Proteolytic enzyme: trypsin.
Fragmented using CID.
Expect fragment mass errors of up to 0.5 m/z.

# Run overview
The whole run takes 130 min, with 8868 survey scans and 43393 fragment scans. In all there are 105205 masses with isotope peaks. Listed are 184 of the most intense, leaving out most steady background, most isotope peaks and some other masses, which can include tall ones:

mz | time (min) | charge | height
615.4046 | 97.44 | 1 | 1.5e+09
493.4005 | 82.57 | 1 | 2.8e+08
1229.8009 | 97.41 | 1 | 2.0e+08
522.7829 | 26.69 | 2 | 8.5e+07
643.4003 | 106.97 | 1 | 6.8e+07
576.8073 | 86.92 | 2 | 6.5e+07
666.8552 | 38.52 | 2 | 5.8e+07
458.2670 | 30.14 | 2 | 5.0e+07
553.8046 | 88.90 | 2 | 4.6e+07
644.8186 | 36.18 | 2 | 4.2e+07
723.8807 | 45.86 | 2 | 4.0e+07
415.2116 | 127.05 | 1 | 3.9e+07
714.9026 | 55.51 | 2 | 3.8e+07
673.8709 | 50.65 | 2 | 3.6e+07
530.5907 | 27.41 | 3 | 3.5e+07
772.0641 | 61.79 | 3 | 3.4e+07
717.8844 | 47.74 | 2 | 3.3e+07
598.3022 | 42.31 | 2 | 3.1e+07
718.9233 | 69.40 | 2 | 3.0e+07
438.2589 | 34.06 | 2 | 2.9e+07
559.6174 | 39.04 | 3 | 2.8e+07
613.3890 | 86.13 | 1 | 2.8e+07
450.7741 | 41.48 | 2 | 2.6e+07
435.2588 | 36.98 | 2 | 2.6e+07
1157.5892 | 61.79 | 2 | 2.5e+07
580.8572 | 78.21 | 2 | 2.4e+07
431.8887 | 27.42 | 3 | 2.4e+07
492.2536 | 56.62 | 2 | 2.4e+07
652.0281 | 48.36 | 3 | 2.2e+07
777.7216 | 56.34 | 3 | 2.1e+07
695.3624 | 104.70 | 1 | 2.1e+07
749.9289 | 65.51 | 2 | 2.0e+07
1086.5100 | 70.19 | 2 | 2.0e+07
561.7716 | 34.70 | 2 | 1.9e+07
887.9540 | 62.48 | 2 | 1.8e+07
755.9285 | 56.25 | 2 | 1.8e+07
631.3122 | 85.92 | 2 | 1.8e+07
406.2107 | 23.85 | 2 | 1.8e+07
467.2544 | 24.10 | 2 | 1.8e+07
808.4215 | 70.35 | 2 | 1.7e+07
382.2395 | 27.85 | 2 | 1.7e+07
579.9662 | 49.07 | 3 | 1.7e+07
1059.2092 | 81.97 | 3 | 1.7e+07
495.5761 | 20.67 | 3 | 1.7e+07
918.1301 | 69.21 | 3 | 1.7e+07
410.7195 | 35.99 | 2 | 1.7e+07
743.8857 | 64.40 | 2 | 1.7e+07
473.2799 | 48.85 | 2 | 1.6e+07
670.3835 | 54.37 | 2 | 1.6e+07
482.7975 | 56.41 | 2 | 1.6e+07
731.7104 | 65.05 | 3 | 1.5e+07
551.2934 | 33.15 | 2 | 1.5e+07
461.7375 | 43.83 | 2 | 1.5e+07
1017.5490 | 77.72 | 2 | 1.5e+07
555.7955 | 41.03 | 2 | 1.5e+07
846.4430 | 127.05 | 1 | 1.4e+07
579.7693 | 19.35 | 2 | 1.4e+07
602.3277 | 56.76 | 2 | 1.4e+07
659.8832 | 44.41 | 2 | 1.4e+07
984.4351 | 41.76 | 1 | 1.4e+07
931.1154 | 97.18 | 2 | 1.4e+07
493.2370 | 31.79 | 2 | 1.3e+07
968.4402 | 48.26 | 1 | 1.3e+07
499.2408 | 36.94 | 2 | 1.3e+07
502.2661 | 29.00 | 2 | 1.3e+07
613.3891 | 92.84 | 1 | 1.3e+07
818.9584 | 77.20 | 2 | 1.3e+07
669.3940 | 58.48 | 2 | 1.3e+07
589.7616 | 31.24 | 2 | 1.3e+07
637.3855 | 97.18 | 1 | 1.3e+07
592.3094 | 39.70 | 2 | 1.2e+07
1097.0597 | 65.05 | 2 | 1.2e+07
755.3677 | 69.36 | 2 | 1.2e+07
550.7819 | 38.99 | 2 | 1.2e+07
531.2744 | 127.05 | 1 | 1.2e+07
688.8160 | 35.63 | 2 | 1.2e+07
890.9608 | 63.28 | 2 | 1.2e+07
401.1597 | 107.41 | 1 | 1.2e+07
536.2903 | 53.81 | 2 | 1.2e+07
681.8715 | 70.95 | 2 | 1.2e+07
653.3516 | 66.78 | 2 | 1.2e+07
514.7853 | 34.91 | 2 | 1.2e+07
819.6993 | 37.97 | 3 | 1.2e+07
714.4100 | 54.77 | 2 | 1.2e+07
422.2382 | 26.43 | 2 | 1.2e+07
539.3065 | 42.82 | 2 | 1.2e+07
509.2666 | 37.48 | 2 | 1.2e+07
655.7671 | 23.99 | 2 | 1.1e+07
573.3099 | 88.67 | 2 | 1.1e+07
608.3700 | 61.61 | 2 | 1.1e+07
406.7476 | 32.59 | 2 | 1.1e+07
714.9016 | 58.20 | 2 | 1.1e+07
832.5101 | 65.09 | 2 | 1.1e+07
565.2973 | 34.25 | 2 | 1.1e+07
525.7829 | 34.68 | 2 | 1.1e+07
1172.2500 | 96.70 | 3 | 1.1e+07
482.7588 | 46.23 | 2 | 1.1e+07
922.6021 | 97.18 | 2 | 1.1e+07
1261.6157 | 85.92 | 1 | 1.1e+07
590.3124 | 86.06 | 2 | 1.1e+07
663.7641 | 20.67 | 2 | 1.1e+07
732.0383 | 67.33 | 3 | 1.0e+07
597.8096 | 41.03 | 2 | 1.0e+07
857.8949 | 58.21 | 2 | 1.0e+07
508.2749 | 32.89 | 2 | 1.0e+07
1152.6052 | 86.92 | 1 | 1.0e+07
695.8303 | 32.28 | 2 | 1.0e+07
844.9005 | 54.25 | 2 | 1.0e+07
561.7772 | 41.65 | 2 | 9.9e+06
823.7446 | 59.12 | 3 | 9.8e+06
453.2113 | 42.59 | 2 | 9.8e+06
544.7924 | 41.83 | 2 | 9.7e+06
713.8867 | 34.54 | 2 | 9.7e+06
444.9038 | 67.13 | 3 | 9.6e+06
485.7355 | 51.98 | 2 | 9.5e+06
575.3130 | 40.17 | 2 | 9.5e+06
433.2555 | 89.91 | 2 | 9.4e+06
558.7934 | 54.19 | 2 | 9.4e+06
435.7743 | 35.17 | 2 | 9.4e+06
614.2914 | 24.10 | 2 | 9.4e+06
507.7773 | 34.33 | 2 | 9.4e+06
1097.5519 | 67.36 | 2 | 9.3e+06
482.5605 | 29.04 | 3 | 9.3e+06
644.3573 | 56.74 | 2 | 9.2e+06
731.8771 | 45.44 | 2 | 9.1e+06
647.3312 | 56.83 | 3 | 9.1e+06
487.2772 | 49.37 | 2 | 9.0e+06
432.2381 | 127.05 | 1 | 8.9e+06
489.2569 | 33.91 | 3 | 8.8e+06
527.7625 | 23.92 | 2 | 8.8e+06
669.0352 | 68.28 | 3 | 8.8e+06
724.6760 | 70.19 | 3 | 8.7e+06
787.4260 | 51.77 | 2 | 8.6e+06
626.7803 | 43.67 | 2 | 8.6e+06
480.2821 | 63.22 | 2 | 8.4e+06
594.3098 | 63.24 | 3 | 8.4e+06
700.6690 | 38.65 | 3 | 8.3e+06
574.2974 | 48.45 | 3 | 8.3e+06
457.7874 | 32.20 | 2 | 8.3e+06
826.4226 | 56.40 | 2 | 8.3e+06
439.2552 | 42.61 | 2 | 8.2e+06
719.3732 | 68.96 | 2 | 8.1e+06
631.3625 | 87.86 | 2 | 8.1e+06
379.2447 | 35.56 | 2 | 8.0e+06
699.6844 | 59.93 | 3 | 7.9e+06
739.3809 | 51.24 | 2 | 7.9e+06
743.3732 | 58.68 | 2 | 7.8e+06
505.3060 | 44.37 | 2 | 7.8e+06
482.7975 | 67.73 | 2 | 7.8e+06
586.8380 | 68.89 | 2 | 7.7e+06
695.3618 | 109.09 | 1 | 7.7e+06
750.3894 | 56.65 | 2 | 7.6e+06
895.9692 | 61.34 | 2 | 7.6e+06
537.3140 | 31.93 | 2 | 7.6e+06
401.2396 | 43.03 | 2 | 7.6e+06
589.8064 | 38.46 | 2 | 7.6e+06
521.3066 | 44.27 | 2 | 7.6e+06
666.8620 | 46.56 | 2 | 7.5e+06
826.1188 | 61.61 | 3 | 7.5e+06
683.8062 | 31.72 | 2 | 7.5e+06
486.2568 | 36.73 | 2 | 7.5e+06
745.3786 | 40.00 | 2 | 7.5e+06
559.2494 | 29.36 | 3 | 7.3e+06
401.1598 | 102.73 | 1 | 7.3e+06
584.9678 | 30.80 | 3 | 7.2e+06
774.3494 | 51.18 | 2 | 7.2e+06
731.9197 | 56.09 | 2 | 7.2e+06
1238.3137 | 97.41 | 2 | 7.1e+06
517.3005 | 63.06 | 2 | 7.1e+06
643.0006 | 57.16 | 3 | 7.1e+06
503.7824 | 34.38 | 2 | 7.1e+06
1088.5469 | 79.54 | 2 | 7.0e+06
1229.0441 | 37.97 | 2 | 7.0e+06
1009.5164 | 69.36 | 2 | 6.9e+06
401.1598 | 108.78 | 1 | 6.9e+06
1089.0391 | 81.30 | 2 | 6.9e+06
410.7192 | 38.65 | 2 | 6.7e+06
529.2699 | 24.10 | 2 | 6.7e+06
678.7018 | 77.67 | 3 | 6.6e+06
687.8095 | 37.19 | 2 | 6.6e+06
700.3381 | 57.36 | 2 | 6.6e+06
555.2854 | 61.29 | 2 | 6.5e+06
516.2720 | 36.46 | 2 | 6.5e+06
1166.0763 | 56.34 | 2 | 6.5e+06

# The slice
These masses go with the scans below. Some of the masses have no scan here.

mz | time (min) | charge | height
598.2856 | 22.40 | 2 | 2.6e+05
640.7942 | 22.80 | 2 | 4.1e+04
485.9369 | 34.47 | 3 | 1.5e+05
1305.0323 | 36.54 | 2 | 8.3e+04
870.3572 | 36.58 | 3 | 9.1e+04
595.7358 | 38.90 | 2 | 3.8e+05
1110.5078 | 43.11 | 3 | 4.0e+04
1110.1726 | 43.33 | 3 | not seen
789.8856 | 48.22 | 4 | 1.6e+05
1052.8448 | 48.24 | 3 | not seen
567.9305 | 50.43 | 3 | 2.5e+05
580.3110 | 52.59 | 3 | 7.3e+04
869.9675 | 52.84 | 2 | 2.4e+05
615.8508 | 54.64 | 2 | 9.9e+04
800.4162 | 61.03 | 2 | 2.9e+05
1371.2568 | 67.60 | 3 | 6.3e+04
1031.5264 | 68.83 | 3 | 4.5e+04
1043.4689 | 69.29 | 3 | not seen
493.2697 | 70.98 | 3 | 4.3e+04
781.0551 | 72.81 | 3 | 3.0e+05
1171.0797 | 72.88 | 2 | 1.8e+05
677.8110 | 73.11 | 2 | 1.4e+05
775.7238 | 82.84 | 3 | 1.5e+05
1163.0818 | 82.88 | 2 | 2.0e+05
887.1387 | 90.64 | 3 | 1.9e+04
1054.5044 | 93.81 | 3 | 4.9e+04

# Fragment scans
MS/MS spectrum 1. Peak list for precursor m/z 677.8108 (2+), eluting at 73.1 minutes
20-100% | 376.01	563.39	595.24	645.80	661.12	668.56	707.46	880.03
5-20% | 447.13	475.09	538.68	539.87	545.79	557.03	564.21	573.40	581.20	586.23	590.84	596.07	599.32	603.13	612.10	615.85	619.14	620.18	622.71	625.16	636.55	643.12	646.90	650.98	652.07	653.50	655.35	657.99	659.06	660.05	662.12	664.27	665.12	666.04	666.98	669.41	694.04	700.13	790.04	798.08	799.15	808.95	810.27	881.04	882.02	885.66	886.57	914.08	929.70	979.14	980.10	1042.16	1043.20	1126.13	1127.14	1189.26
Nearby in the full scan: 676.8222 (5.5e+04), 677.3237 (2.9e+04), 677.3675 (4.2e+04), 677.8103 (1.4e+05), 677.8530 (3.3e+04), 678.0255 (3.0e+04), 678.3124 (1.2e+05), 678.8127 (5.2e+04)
Assigned peaks: {"557.03": "y4", "694.04": "y5 +H", "880.03": "y7 +AD", "979.14": "y8 +V", "376.01": "b3 +LDF", "475.09": "b4 +V", "661.12": "b6 +AD", "1189.26": "b10", "595.24": "b10²⁺", "643.12": "b6-H2O", "447.13": "a4", "668.56": "precursor-H2O²⁺", "662.12": "b6 M+1", "881.04": "y7 M+1"}
Likeliest peptide: LDFVADHPFM(+15.99)F (50%) or IDFVADHPFM(+15.99)F (50%)

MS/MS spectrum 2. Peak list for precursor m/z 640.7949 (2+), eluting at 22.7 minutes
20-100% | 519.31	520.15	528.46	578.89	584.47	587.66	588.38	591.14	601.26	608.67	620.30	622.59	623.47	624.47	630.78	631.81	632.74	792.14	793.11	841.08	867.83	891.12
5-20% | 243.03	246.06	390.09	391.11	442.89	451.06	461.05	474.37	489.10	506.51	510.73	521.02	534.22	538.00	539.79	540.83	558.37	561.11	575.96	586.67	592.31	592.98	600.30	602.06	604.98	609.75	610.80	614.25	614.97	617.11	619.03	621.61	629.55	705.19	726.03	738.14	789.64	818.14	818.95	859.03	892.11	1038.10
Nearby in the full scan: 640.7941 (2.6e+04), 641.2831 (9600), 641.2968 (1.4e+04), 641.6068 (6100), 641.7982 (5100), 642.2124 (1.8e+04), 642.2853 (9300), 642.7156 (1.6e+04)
Assigned peaks: {"520.15": "y4", "591.14": "y5 +A", "705.19": "y6 +N", "792.14": "y7 +S", "891.12": "y8 +V", "243.03": "b2 +IE", "390.09": "b3 +M(+15.99)", "489.10": "b4 +V", "575.96": "b5 +S", "461.05": "a4", "631.81": "precursor-H2O²⁺", "521.02": "y4 M+1", "592.31": "y5 M+1", "793.11": "y7 M+1", "892.11": "y8 M+1"}
Likeliest peptide: IEM(+15.99)VSNAESER (99%)

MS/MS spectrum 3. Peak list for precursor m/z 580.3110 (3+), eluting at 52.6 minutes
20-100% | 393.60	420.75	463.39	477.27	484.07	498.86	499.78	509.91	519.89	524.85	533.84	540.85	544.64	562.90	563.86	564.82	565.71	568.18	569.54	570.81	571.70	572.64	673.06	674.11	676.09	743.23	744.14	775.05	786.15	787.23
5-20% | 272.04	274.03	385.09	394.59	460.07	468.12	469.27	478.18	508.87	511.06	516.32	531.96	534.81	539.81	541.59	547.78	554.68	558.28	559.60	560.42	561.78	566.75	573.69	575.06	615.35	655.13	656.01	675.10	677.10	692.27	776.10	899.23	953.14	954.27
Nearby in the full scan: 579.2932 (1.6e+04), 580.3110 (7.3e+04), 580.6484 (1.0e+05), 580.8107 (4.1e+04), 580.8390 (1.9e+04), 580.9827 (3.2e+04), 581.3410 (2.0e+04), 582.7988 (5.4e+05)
Assigned peaks: {"509.91": "y4", "673.06": "y5 +Y", "786.15": "y6 +I", "899.23": "y7 +L", "498.86": "y8²⁺ +P", "743.23": "b7", "420.75": "b8²⁺ +P", "477.27": "b9²⁺ +L", "533.84": "b10²⁺ +I", "615.35": "b11²⁺ +Y", "655.13": "y5-H2O", "511.06": "y4 M+1", "674.11": "y5 M+1", "787.23": "y6 M+1"}
Likeliest peptide: KVVATDEPLIYDTFK (90%)

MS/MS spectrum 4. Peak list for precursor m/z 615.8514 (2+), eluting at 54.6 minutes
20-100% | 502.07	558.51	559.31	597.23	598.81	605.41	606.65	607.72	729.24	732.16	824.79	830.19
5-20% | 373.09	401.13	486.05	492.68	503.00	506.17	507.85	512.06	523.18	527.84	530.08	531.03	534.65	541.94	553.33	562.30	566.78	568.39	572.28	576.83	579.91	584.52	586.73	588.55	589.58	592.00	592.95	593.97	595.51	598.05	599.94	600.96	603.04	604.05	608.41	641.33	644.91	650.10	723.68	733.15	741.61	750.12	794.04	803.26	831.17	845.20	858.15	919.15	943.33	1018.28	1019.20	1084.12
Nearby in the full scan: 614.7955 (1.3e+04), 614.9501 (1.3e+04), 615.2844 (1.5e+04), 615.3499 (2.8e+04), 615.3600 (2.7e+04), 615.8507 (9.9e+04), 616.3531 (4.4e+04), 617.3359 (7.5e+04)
Assigned peaks: {"373.09": "y3 +ILK", "830.19": "y7", "943.33": "y8 +L", "401.13": "b4", "858.15": "b8", "597.23": "y5-H2O", "502.07": "y4 or b5", "729.24": "y6 or b7", "606.65": "precursor-H2O²⁺", "831.17": "y7 M+1"}
Likeliest peptide: ASELTNIEILK (99%)

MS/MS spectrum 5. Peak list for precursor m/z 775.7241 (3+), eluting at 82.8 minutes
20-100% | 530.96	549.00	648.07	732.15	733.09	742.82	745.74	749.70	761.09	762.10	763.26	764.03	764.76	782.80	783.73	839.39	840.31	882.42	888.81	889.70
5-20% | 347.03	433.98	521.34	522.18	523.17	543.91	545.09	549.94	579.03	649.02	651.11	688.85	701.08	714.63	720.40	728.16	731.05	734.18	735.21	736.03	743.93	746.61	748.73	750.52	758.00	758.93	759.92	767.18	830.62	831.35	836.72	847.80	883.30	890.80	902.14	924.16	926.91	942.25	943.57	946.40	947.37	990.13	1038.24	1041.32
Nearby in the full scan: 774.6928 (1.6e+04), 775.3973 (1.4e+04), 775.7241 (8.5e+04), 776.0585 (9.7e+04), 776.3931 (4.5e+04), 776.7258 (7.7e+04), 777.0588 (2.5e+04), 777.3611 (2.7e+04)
Assigned peaks: {"347.03": "y3 +DGR", "433.98": "y4 +S", "549.00": "y5 +D", "648.07": "y6 +V", "761.09": "y7 +L", "924.16": "y8 +Y", "1038.24": "y9 +N", "748.73": "y13²⁺", "732.15": "b7", "942.25": "b9 +PL", "1041.32": "b10 +V", "521.34": "b10²⁺", "701.08": "b13²⁺ +DMN", "782.80": "b14²⁺ +Y", "839.39": "b15²⁺ +L", "888.81": "b16²⁺ +V", "946.40": "b17²⁺ +D", "990.13": "b18²⁺ +S", "549.94": "y5 M+1", "649.02": "y6 M+1", "733.09": "b7 M+1", "762.10": "y7 M+1"}
Likeliest peptide: NPNPVPIPLVDMNYLVDSDGR (99%)

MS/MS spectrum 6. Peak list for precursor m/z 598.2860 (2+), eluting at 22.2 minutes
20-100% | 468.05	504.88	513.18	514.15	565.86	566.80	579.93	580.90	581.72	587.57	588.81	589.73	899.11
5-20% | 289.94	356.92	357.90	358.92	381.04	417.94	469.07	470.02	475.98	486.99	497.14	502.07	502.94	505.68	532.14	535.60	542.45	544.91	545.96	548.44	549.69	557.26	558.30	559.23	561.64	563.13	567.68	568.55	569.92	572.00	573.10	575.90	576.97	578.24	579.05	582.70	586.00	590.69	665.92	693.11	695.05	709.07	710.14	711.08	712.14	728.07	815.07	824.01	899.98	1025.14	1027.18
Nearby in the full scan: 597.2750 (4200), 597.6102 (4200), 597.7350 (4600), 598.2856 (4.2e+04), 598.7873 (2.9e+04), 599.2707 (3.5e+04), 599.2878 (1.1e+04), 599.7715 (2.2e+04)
Assigned peaks: {"381.04": "y3 +SM(+15.99)K", "468.05": "y4 +S", "580.90": "y5 +I", "709.07": "y6 +Q", "824.01": "y7 +D", "1025.14": "y9 +SN", "513.18": "y9²⁺", "569.92": "y10²⁺ +L", "486.99": "b5", "728.07": "b7 +QI", "815.07": "b8 +S", "563.13": "y5-H2O", "588.81": "precursor-H2O²⁺"}
Likeliest peptide: GLSNDQISSM(+15.99)K (99%)

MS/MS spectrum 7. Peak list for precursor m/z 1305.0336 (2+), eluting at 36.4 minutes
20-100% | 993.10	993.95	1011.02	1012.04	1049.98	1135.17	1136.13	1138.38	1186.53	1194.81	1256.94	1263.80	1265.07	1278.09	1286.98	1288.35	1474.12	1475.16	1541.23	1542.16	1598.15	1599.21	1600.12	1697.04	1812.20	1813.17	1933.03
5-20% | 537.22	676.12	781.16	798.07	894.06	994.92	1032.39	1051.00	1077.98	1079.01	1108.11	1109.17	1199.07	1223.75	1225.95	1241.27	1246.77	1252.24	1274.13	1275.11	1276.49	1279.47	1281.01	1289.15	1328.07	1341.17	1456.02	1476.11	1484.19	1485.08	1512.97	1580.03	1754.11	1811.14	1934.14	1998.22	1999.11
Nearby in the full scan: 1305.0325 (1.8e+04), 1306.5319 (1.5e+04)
Assigned peaks: {"676.12": "y6", "1077.98": "y10", "1135.17": "y11 +G", "1484.19": "y14 +GYE", "1541.23": "y15 +G", "1598.15": "y16 +G", "1194.81": "y26²⁺", "798.07": "b9", "1011.02": "b12 +GGV", "1474.12": "b17", "894.06": "b11-H2O", "993.10": "b12-H2O", "1049.98": "b13-H2O", "993.95": "b12-H2O M+1", "1051.00": "b13-H2O M+1", "1136.13": "y11 M+1", "1475.16": "b17 M+1", "1485.08": "y14 M+1", "1542.16": "y15 M+1", "1599.21": "y16 M+1"}
Likeliest peptide: YGGGGYGGEGGVGGGYEGGSEESSEEPK (90%)

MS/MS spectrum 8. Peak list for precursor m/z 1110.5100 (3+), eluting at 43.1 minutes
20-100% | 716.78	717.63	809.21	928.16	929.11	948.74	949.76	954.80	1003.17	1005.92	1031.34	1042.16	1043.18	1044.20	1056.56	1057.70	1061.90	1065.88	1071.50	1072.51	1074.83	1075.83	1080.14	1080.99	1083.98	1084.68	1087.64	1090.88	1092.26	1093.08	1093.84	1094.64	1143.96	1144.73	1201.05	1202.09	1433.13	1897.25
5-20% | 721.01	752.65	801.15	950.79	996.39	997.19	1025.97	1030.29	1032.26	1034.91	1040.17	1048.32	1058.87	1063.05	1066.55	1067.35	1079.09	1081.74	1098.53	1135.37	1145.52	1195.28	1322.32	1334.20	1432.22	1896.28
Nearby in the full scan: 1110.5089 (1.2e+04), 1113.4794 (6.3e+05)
Assigned peaks: {"716.78": "y13²⁺", "752.65": "y14²⁺ +A", "809.21": "y15²⁺ +N", "996.39": "y18²⁺ +DEE", "1031.34": "y19²⁺ +A", "1143.96": "y21²⁺ +PQ", "1201.05": "y22²⁺ +N", "948.74": "b18²⁺", "1061.90": "b20²⁺ +PQ"}
Likeliest peptide: QAEAAESQLNPQADEENAPQVNSSVETETNK picked at isotope +1 (90%)

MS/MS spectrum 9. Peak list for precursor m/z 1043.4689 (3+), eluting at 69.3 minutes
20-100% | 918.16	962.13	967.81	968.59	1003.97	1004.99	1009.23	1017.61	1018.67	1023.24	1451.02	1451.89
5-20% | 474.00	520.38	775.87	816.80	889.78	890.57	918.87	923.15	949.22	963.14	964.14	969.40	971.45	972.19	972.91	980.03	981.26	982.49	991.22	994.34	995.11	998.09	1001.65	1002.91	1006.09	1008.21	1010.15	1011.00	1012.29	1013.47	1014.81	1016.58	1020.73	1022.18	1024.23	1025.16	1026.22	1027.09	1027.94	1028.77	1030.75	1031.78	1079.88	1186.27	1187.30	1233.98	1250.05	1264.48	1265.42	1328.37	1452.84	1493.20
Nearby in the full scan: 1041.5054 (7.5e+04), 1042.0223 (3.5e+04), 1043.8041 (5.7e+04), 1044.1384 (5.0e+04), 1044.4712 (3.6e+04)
Assigned peaks: {"520.38": "y9²⁺", "1451.02": "y24²⁺", "967.81": "y24³⁺", "972.19": "b16²⁺", "1328.37": "b22²⁺"}
Likeliest peptide: NLPSYC(+57.02)TDHM(+15.99)DPTSC(+57.02)FFPQNLINNVK (60%)

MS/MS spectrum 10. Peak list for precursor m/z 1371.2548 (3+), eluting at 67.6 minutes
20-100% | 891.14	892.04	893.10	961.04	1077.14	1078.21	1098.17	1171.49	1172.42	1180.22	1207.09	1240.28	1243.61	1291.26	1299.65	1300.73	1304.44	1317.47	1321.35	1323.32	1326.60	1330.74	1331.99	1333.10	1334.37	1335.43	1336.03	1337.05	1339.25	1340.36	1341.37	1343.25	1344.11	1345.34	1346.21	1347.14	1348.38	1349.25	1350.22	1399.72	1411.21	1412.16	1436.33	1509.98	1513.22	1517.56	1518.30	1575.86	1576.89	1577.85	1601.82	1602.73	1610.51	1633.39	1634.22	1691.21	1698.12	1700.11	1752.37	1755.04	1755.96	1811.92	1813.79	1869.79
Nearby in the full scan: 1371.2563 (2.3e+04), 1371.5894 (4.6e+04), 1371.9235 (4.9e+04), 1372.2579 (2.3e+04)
Assigned peaks: no assignments
Likeliest peptide: not identified

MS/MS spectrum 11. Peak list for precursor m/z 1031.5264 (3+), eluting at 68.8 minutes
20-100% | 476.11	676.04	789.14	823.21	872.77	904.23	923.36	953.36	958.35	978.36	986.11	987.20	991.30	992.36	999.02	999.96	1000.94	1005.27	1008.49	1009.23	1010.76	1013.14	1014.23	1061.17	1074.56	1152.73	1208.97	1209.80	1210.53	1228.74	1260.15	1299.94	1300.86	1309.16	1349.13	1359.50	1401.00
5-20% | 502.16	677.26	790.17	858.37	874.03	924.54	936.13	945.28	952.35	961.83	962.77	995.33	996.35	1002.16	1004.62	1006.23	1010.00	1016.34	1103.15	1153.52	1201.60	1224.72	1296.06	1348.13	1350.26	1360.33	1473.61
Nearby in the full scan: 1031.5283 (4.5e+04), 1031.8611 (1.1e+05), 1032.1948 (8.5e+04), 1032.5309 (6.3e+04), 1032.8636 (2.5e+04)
Assigned peaks: {"476.11": "y4", "676.04": "y6 +TV", "789.14": "y7 +L", "945.28": "y9 +GV", "1296.06": "y24²⁺", "502.16": "b4", "823.21": "b15²⁺", "872.77": "b16²⁺ +V", "1074.56": "b19²⁺ +C(+57.02)QD", "1103.15": "b20²⁺ +G", "1152.73": "b21²⁺ +V", "1208.97": "b22²⁺ +L", "1309.16": "b24²⁺ +TV", "1359.50": "b25²⁺ +T", "1009.23": "b9-H2O", "1299.94": "b24-H2O²⁺", "1473.61": "b27²⁺ or y27-H2O²⁺", "790.17": "y7 M+1"}
Likeliest peptide: KFILPENANM(+15.99)EAISAVC(+57.02)QDGVLTVTVEK (90%)

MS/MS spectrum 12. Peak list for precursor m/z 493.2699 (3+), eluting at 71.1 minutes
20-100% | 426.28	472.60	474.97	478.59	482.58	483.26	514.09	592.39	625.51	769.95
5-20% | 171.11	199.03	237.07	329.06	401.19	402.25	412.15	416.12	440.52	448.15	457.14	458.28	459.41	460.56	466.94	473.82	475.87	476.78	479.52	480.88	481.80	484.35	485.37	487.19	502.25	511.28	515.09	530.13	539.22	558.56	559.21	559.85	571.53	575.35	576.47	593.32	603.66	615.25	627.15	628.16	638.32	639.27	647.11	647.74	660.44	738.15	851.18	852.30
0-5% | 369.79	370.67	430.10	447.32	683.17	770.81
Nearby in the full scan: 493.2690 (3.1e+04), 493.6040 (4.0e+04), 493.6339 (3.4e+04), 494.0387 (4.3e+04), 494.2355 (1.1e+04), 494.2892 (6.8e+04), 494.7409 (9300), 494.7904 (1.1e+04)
Assigned peaks: no assignments
Likeliest peptide: not identified

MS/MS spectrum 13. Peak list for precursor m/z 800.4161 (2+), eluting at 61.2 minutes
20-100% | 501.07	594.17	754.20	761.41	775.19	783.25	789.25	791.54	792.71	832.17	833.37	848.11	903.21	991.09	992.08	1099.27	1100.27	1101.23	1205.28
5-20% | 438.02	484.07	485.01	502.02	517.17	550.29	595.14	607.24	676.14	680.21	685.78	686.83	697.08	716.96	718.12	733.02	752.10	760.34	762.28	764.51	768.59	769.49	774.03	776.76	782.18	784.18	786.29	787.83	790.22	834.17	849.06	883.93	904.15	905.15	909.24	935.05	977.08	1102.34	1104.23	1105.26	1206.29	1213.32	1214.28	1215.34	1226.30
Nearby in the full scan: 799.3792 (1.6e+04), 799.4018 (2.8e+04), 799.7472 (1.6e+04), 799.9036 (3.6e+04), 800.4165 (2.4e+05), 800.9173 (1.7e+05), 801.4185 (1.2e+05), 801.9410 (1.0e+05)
Assigned peaks: {"517.17": "y5", "832.17": "y8 +DAE", "903.21": "y9 +A", "1099.27": "y11 +PV", "550.29": "y11²⁺", "1213.32": "y12 +N", "607.24": "y12²⁺", "501.07": "b5", "697.08": "b7 +PV", "484.07": "b5-NH3", "680.21": "b7-NH3", "502.02": "b5 M+1", "904.15": "y9 M+1", "1100.27": "y11 M+1"}
Likeliest peptide: LDSANPVADAESIVAK (99%)

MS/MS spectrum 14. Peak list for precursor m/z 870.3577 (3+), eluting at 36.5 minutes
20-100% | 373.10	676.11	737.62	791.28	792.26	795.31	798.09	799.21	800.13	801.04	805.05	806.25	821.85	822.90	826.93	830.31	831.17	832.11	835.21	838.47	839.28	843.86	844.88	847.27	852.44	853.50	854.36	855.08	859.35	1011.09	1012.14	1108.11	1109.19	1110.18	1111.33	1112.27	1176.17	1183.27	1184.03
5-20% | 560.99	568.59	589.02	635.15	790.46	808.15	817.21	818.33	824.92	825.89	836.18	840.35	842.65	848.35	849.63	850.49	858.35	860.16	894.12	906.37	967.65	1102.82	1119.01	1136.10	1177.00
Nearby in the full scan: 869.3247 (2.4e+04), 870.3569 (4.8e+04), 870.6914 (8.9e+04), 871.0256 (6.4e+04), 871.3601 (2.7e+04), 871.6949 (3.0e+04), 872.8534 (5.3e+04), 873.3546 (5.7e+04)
Assigned peaks: {"373.10": "y3 +EPK", "800.13": "y16²⁺", "849.63": "y17²⁺ +V", "906.37": "y19²⁺ +GG", "838.47": "b20²⁺", "967.65": "b22²⁺ +EE", "1011.09": "b23²⁺ +S", "1119.01": "b25²⁺ +SE"}
Likeliest peptide: YGGGGYGGEGGVGGGYEGGSEESSEEPK (90%)

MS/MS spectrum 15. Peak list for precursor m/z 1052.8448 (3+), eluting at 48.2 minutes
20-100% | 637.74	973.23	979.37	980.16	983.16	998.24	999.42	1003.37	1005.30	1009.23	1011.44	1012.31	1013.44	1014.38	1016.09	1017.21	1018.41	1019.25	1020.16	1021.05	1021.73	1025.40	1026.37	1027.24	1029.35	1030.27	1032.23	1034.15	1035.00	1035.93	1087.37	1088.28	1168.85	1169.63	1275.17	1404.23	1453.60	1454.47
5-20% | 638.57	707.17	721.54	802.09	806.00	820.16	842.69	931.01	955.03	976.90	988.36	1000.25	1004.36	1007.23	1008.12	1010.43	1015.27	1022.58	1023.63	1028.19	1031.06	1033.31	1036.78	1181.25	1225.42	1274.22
Assigned peaks: {"806.00": "y16²⁺", "931.01": "y18²⁺ +SY", "979.37": "y19²⁺ +P", "1168.85": "y22²⁺ +YSE", "1275.17": "y24²⁺ +VI", "1453.60": "y27²⁺ +VEE", "707.17": "b6", "1087.37": "y21²⁺ or b20²⁺"}
Likeliest peptide: IHVEEVIYSEPSYPAPAPPPPHSEAEGEK (90%)

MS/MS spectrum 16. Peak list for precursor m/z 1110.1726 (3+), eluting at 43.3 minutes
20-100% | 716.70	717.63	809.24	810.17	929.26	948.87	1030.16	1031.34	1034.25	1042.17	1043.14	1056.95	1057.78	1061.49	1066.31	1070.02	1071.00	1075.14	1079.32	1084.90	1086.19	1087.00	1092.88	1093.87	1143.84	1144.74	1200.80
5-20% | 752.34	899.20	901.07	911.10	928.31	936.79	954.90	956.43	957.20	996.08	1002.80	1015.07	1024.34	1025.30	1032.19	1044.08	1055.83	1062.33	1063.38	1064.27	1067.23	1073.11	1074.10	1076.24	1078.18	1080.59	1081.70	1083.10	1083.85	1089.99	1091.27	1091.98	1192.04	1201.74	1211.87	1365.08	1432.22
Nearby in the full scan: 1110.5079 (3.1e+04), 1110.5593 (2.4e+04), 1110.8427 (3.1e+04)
Assigned peaks: {"809.24": "y15²⁺", "996.08": "y18²⁺ +DEE", "1143.84": "y21²⁺ +PQA", "1200.80": "y22²⁺ +N", "1365.08": "y25²⁺ +SQL", "928.31": "b9", "948.87": "b18²⁺", "1061.49": "b20²⁺ +PQ", "1211.87": "b23²⁺ +VNS"}
Likeliest peptide: QAEAAESQLNPQADEENAPQVNSSVETETNK (90%)

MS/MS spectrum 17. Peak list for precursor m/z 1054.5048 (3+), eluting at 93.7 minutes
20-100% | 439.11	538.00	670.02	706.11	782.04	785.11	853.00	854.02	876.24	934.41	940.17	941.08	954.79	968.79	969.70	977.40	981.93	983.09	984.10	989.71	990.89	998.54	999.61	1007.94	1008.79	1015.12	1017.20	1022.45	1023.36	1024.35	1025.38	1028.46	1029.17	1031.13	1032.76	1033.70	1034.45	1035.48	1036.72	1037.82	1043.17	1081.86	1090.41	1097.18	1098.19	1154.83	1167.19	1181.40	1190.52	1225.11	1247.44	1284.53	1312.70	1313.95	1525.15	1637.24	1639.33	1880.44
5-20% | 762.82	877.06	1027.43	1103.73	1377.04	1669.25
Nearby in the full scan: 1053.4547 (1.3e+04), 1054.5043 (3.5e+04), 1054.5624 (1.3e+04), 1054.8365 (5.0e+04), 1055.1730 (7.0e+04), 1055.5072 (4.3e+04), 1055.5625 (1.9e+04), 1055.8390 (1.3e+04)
Assigned peaks: {"538.00": "y4", "782.04": "y6 +DE", "853.00": "y7 +A", "981.93": "y8 +E", "1637.24": "y14", "876.24": "y15²⁺ +L", "968.79": "y16²⁺ +W", "1032.76": "y17²⁺ +Q", "670.02": "b6", "785.11": "b7 +D", "1097.18": "b10 +QAI", "706.11": "b12²⁺ +QW", "762.82": "b13²⁺ +L", "1639.33": "b14 +D", "934.41": "b16²⁺ +NN", "998.54": "b17²⁺ +Q", "1090.41": "b19²⁺ +LA", "1154.83": "b20²⁺ +E", "1190.52": "b21²⁺ +A", "1312.70": "b23²⁺ +DE", "1181.40": "b21-H2O²⁺", "1377.04": "b24-H2O²⁺", "854.02": "y7 M+1"}
Likeliest peptide: KIEDAIDQAIQWLDNNQLAEADEFEDK (99%)

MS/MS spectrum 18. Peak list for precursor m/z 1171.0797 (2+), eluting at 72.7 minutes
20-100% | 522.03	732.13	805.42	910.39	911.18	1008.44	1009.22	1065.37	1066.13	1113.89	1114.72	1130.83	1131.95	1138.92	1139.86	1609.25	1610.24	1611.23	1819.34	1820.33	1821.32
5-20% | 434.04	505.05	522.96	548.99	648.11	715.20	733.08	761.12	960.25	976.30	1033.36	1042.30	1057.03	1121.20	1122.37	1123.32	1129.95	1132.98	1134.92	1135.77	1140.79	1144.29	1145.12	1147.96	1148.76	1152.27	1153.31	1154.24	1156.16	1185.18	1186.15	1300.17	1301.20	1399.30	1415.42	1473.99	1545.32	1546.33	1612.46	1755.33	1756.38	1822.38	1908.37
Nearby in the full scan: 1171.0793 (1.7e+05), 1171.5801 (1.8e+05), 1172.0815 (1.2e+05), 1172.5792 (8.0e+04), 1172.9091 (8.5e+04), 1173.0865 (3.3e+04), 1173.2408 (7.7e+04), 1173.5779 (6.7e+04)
Relative to scan 5, the neutral mass is about 15.99 Da heavier. Recurring here: that scan's b7, y4, y5, y6 and y7.
Assigned peaks: {"434.04": "y4", "548.99": "y5 +D", "648.11": "y6 +V", "761.12": "y7 +L", "1185.18": "y10 +M(+15.99)NY", "1300.17": "y11 +D", "1399.30": "y12 +V", "805.42": "y14²⁺ +PL", "910.39": "y16²⁺ +PI", "960.25": "y17²⁺ +V", "1008.44": "y18²⁺ +P", "1065.37": "y19²⁺ +N", "1113.89": "y20²⁺ +P", "522.03": "b5", "732.13": "b7 +PI", "1156.16": "b11", "505.05": "b5-NH3", "715.20": "b7-NH3", "522.96": "b5 M+1", "733.08": "b7 M+1", "1186.15": "y10 M+1", "1301.20": "y11 M+1"}
Likeliest peptide: NPNPVPIPLVDM(+15.99)NYLVDSDGR (99%)

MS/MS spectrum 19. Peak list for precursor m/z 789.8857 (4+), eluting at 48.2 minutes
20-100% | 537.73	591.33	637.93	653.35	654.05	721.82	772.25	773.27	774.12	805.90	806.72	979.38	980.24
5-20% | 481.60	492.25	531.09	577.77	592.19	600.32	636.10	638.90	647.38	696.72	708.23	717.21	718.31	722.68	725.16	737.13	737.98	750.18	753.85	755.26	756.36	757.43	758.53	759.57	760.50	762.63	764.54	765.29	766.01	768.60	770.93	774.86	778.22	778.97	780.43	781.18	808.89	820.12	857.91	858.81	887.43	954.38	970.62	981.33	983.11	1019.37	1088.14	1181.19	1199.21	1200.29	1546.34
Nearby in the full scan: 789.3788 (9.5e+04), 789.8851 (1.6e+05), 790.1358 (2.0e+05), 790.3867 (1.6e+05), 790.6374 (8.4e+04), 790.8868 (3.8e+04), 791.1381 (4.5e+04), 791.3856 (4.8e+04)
Assigned peaks: {"637.93": "y12²⁺", "721.82": "y14²⁺ +PA", "757.43": "y15²⁺ +A", "805.90": "y16²⁺ +P", "537.73": "y16³⁺", "887.43": "y17²⁺ +Y", "979.38": "y19²⁺ +PS", "653.35": "y19³⁺", "696.72": "y20³⁺ +E", "600.32": "b10²⁺", "774.12": "b13²⁺ +PSY", "857.91": "b15²⁺ +PA", "970.62": "y19-H2O²⁺"}
Likeliest peptide: IHVEEVIYSEPSYPAPAPPPPHSEAEGEK (90%)

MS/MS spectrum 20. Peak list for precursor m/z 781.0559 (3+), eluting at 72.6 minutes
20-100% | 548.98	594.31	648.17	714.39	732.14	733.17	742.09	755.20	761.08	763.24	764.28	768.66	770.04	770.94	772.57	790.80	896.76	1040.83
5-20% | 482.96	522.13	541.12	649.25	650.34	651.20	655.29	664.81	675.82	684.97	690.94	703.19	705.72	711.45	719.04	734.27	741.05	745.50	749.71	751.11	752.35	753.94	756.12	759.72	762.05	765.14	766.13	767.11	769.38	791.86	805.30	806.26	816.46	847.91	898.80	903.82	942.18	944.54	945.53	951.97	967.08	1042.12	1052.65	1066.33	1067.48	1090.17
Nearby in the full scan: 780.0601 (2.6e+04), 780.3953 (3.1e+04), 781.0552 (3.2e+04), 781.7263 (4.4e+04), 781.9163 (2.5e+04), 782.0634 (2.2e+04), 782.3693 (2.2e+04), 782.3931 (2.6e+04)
Same neutral mass as scan 18, at another charge and at about the same time. The peaks in common include scan 18's b5, b7, y5, y6, y7 and y14²⁺.
Assigned peaks: {"548.98": "y5", "648.17": "y6 +V", "761.08": "y7 +L", "805.30": "y14²⁺", "522.13": "b5", "732.14": "b7 +PI", "790.80": "b14²⁺", "896.76": "b16²⁺ +LV", "649.25": "y6 M+1", "762.05": "y7 M+1"}
Likeliest peptide: NPNPVPIPLVDM(+15.99)NYLVDSDGR (65%)

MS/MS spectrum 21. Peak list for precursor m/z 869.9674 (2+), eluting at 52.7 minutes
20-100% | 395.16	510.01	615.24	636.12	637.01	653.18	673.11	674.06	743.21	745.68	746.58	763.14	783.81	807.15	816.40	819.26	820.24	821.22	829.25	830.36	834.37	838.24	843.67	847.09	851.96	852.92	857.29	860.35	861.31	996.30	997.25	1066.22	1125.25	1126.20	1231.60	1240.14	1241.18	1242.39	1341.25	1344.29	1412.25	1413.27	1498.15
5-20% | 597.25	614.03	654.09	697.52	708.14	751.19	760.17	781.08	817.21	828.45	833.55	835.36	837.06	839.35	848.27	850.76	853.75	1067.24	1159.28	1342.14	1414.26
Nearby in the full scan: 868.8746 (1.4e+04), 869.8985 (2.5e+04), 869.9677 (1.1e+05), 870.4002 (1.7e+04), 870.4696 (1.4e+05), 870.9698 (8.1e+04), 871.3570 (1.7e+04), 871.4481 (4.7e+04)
The same neutral mass as scan 3, in a different charge state and at about the same time. Shared peaks include that scan's b7, b11²⁺, y4 and y5.
Assigned peaks: {"510.01": "y4", "673.11": "y5 +Y", "996.30": "y8 +PLI", "1125.25": "y9 +E", "1240.14": "y10 +D", "1341.25": "y11 +T", "1412.25": "y12 +A", "614.03": "b6", "743.21": "b7 +E", "1066.22": "b10 +PLI", "615.24": "b11²⁺ +Y", "1344.29": "b12 +D", "1067.24": "b10 M+1", "1126.20": "y9 M+1", "1241.18": "y10 M+1", "1342.14": "y11 M+1", "1413.27": "y12 M+1"}
Likeliest peptide: KVVATDEPLIYDTFK (99%)

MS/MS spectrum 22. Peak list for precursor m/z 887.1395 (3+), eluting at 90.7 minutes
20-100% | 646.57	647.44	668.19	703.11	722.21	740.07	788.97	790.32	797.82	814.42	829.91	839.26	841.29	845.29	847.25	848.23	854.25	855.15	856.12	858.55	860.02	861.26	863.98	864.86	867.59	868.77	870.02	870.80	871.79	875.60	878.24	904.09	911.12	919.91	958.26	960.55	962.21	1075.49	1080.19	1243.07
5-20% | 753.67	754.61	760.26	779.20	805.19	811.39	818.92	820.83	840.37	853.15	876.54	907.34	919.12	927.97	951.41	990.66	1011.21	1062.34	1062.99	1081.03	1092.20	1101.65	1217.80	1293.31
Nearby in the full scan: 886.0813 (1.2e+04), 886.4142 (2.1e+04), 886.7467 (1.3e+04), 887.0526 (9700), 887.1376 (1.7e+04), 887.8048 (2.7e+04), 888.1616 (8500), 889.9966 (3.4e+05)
Assigned peaks: {"740.07": "y6", "1080.19": "y10", "867.59": "y17²⁺", "790.32": "b15²⁺", "854.25": "b17²⁺ +GA", "960.55": "b19²⁺ +IV", "1075.49": "b21²⁺ +DD", "1243.07": "b24²⁺ +SFT", "1062.34": "y10-H2O", "818.92": "y16²⁺ or b16²⁺", "839.26": "y7 or b7", "911.12": "b18²⁺ or y18²⁺", "1081.03": "y10 M+1"}
Likeliest peptide: LRDLLDISPALTEAAGAIVDDSFTR (90%)

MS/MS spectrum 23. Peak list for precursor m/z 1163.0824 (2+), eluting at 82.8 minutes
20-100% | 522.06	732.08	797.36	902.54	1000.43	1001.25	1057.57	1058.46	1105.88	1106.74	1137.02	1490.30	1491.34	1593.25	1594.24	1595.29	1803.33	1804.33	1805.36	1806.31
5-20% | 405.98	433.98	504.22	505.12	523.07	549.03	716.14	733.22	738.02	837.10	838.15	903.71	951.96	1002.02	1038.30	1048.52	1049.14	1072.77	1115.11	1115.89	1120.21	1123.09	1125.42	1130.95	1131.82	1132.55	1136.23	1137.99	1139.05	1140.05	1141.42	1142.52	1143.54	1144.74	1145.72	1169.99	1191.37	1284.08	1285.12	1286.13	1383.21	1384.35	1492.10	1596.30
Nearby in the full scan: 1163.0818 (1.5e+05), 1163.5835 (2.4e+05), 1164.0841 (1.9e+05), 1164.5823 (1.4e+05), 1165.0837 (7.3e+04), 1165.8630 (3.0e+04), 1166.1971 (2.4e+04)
Compared with scan 18, this peptide measures about 15.99 Da lighter. The peaks in common include scan 18's b5. Shifted by that mass, divided by the ion's charge: scan 18's y14²⁺ to 797.36, y16²⁺ to 902.54, y17²⁺ to 951.96, y18²⁺ to 1000.43, y19²⁺ to 1057.57.
Assigned peaks: {"797.36": "y14²⁺", "902.54": "y16²⁺ +PI", "951.96": "y17²⁺ +V", "1000.43": "y18²⁺ +P", "1057.57": "y19²⁺ +N", "522.06": "b5", "1048.52": "y19-H2O²⁺", "504.22": "b5-H2O", "523.07": "b5 M+1"}
Likeliest peptide: NPNPVPIPLVDMNYLVDSDGR (99%)

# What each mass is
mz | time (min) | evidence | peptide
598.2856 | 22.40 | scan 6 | GLSNDQISSM(+15.99)K
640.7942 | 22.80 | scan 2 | IEM(+15.99)VSNAESER
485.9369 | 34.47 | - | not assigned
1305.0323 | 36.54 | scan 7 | YGGGGYGGEGGVGGGYEGGSEESSEEPK
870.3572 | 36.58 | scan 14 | YGGGGYGGEGGVGGGYEGGSEESSEEPK
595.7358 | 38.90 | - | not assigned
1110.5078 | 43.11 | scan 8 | QAEAAESQLNPQADEENAPQVNSSVETETNK picked at isotope +1
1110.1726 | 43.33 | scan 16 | QAEAAESQLNPQADEENAPQVNSSVETETNK
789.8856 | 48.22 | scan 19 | IHVEEVIYSEPSYPAPAPPPPHSEAEGEK
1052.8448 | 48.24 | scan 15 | IHVEEVIYSEPSYPAPAPPPPHSEAEGEK
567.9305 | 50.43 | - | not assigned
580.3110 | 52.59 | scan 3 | KVVATDEPLIYDTFK
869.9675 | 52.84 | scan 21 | KVVATDEPLIYDTFK
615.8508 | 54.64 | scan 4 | ASELTNIEILK
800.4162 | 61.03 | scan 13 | LDSANPVADAESIVAK
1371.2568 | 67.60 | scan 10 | not assigned
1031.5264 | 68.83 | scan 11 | KFILPENANM(+15.99)EAISAVC(+57.02)QDGVLTVTVEK
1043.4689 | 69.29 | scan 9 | NLPSYC(+57.02)TDHM(+15.99)DPTSC(+57.02)FFPQNLINNVK (uncertain)
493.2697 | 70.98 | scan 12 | not assigned
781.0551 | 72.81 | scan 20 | NPNPVPIPLVDM(+15.99)NYLVDSDGR (uncertain)
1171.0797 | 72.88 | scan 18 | NPNPVPIPLVDM(+15.99)NYLVDSDGR
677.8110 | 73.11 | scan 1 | LDFVADHPFM(+15.99)F (I or L uncertain)
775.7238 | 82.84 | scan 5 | NPNPVPIPLVDMNYLVDSDGR
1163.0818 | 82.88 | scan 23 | NPNPVPIPLVDMNYLVDSDGR
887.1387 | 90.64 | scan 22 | LRDLLDISPALTEAAGAIVDDSFTR
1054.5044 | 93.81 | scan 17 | KIEDAIDQAIQWLDNNQLAEADEFEDK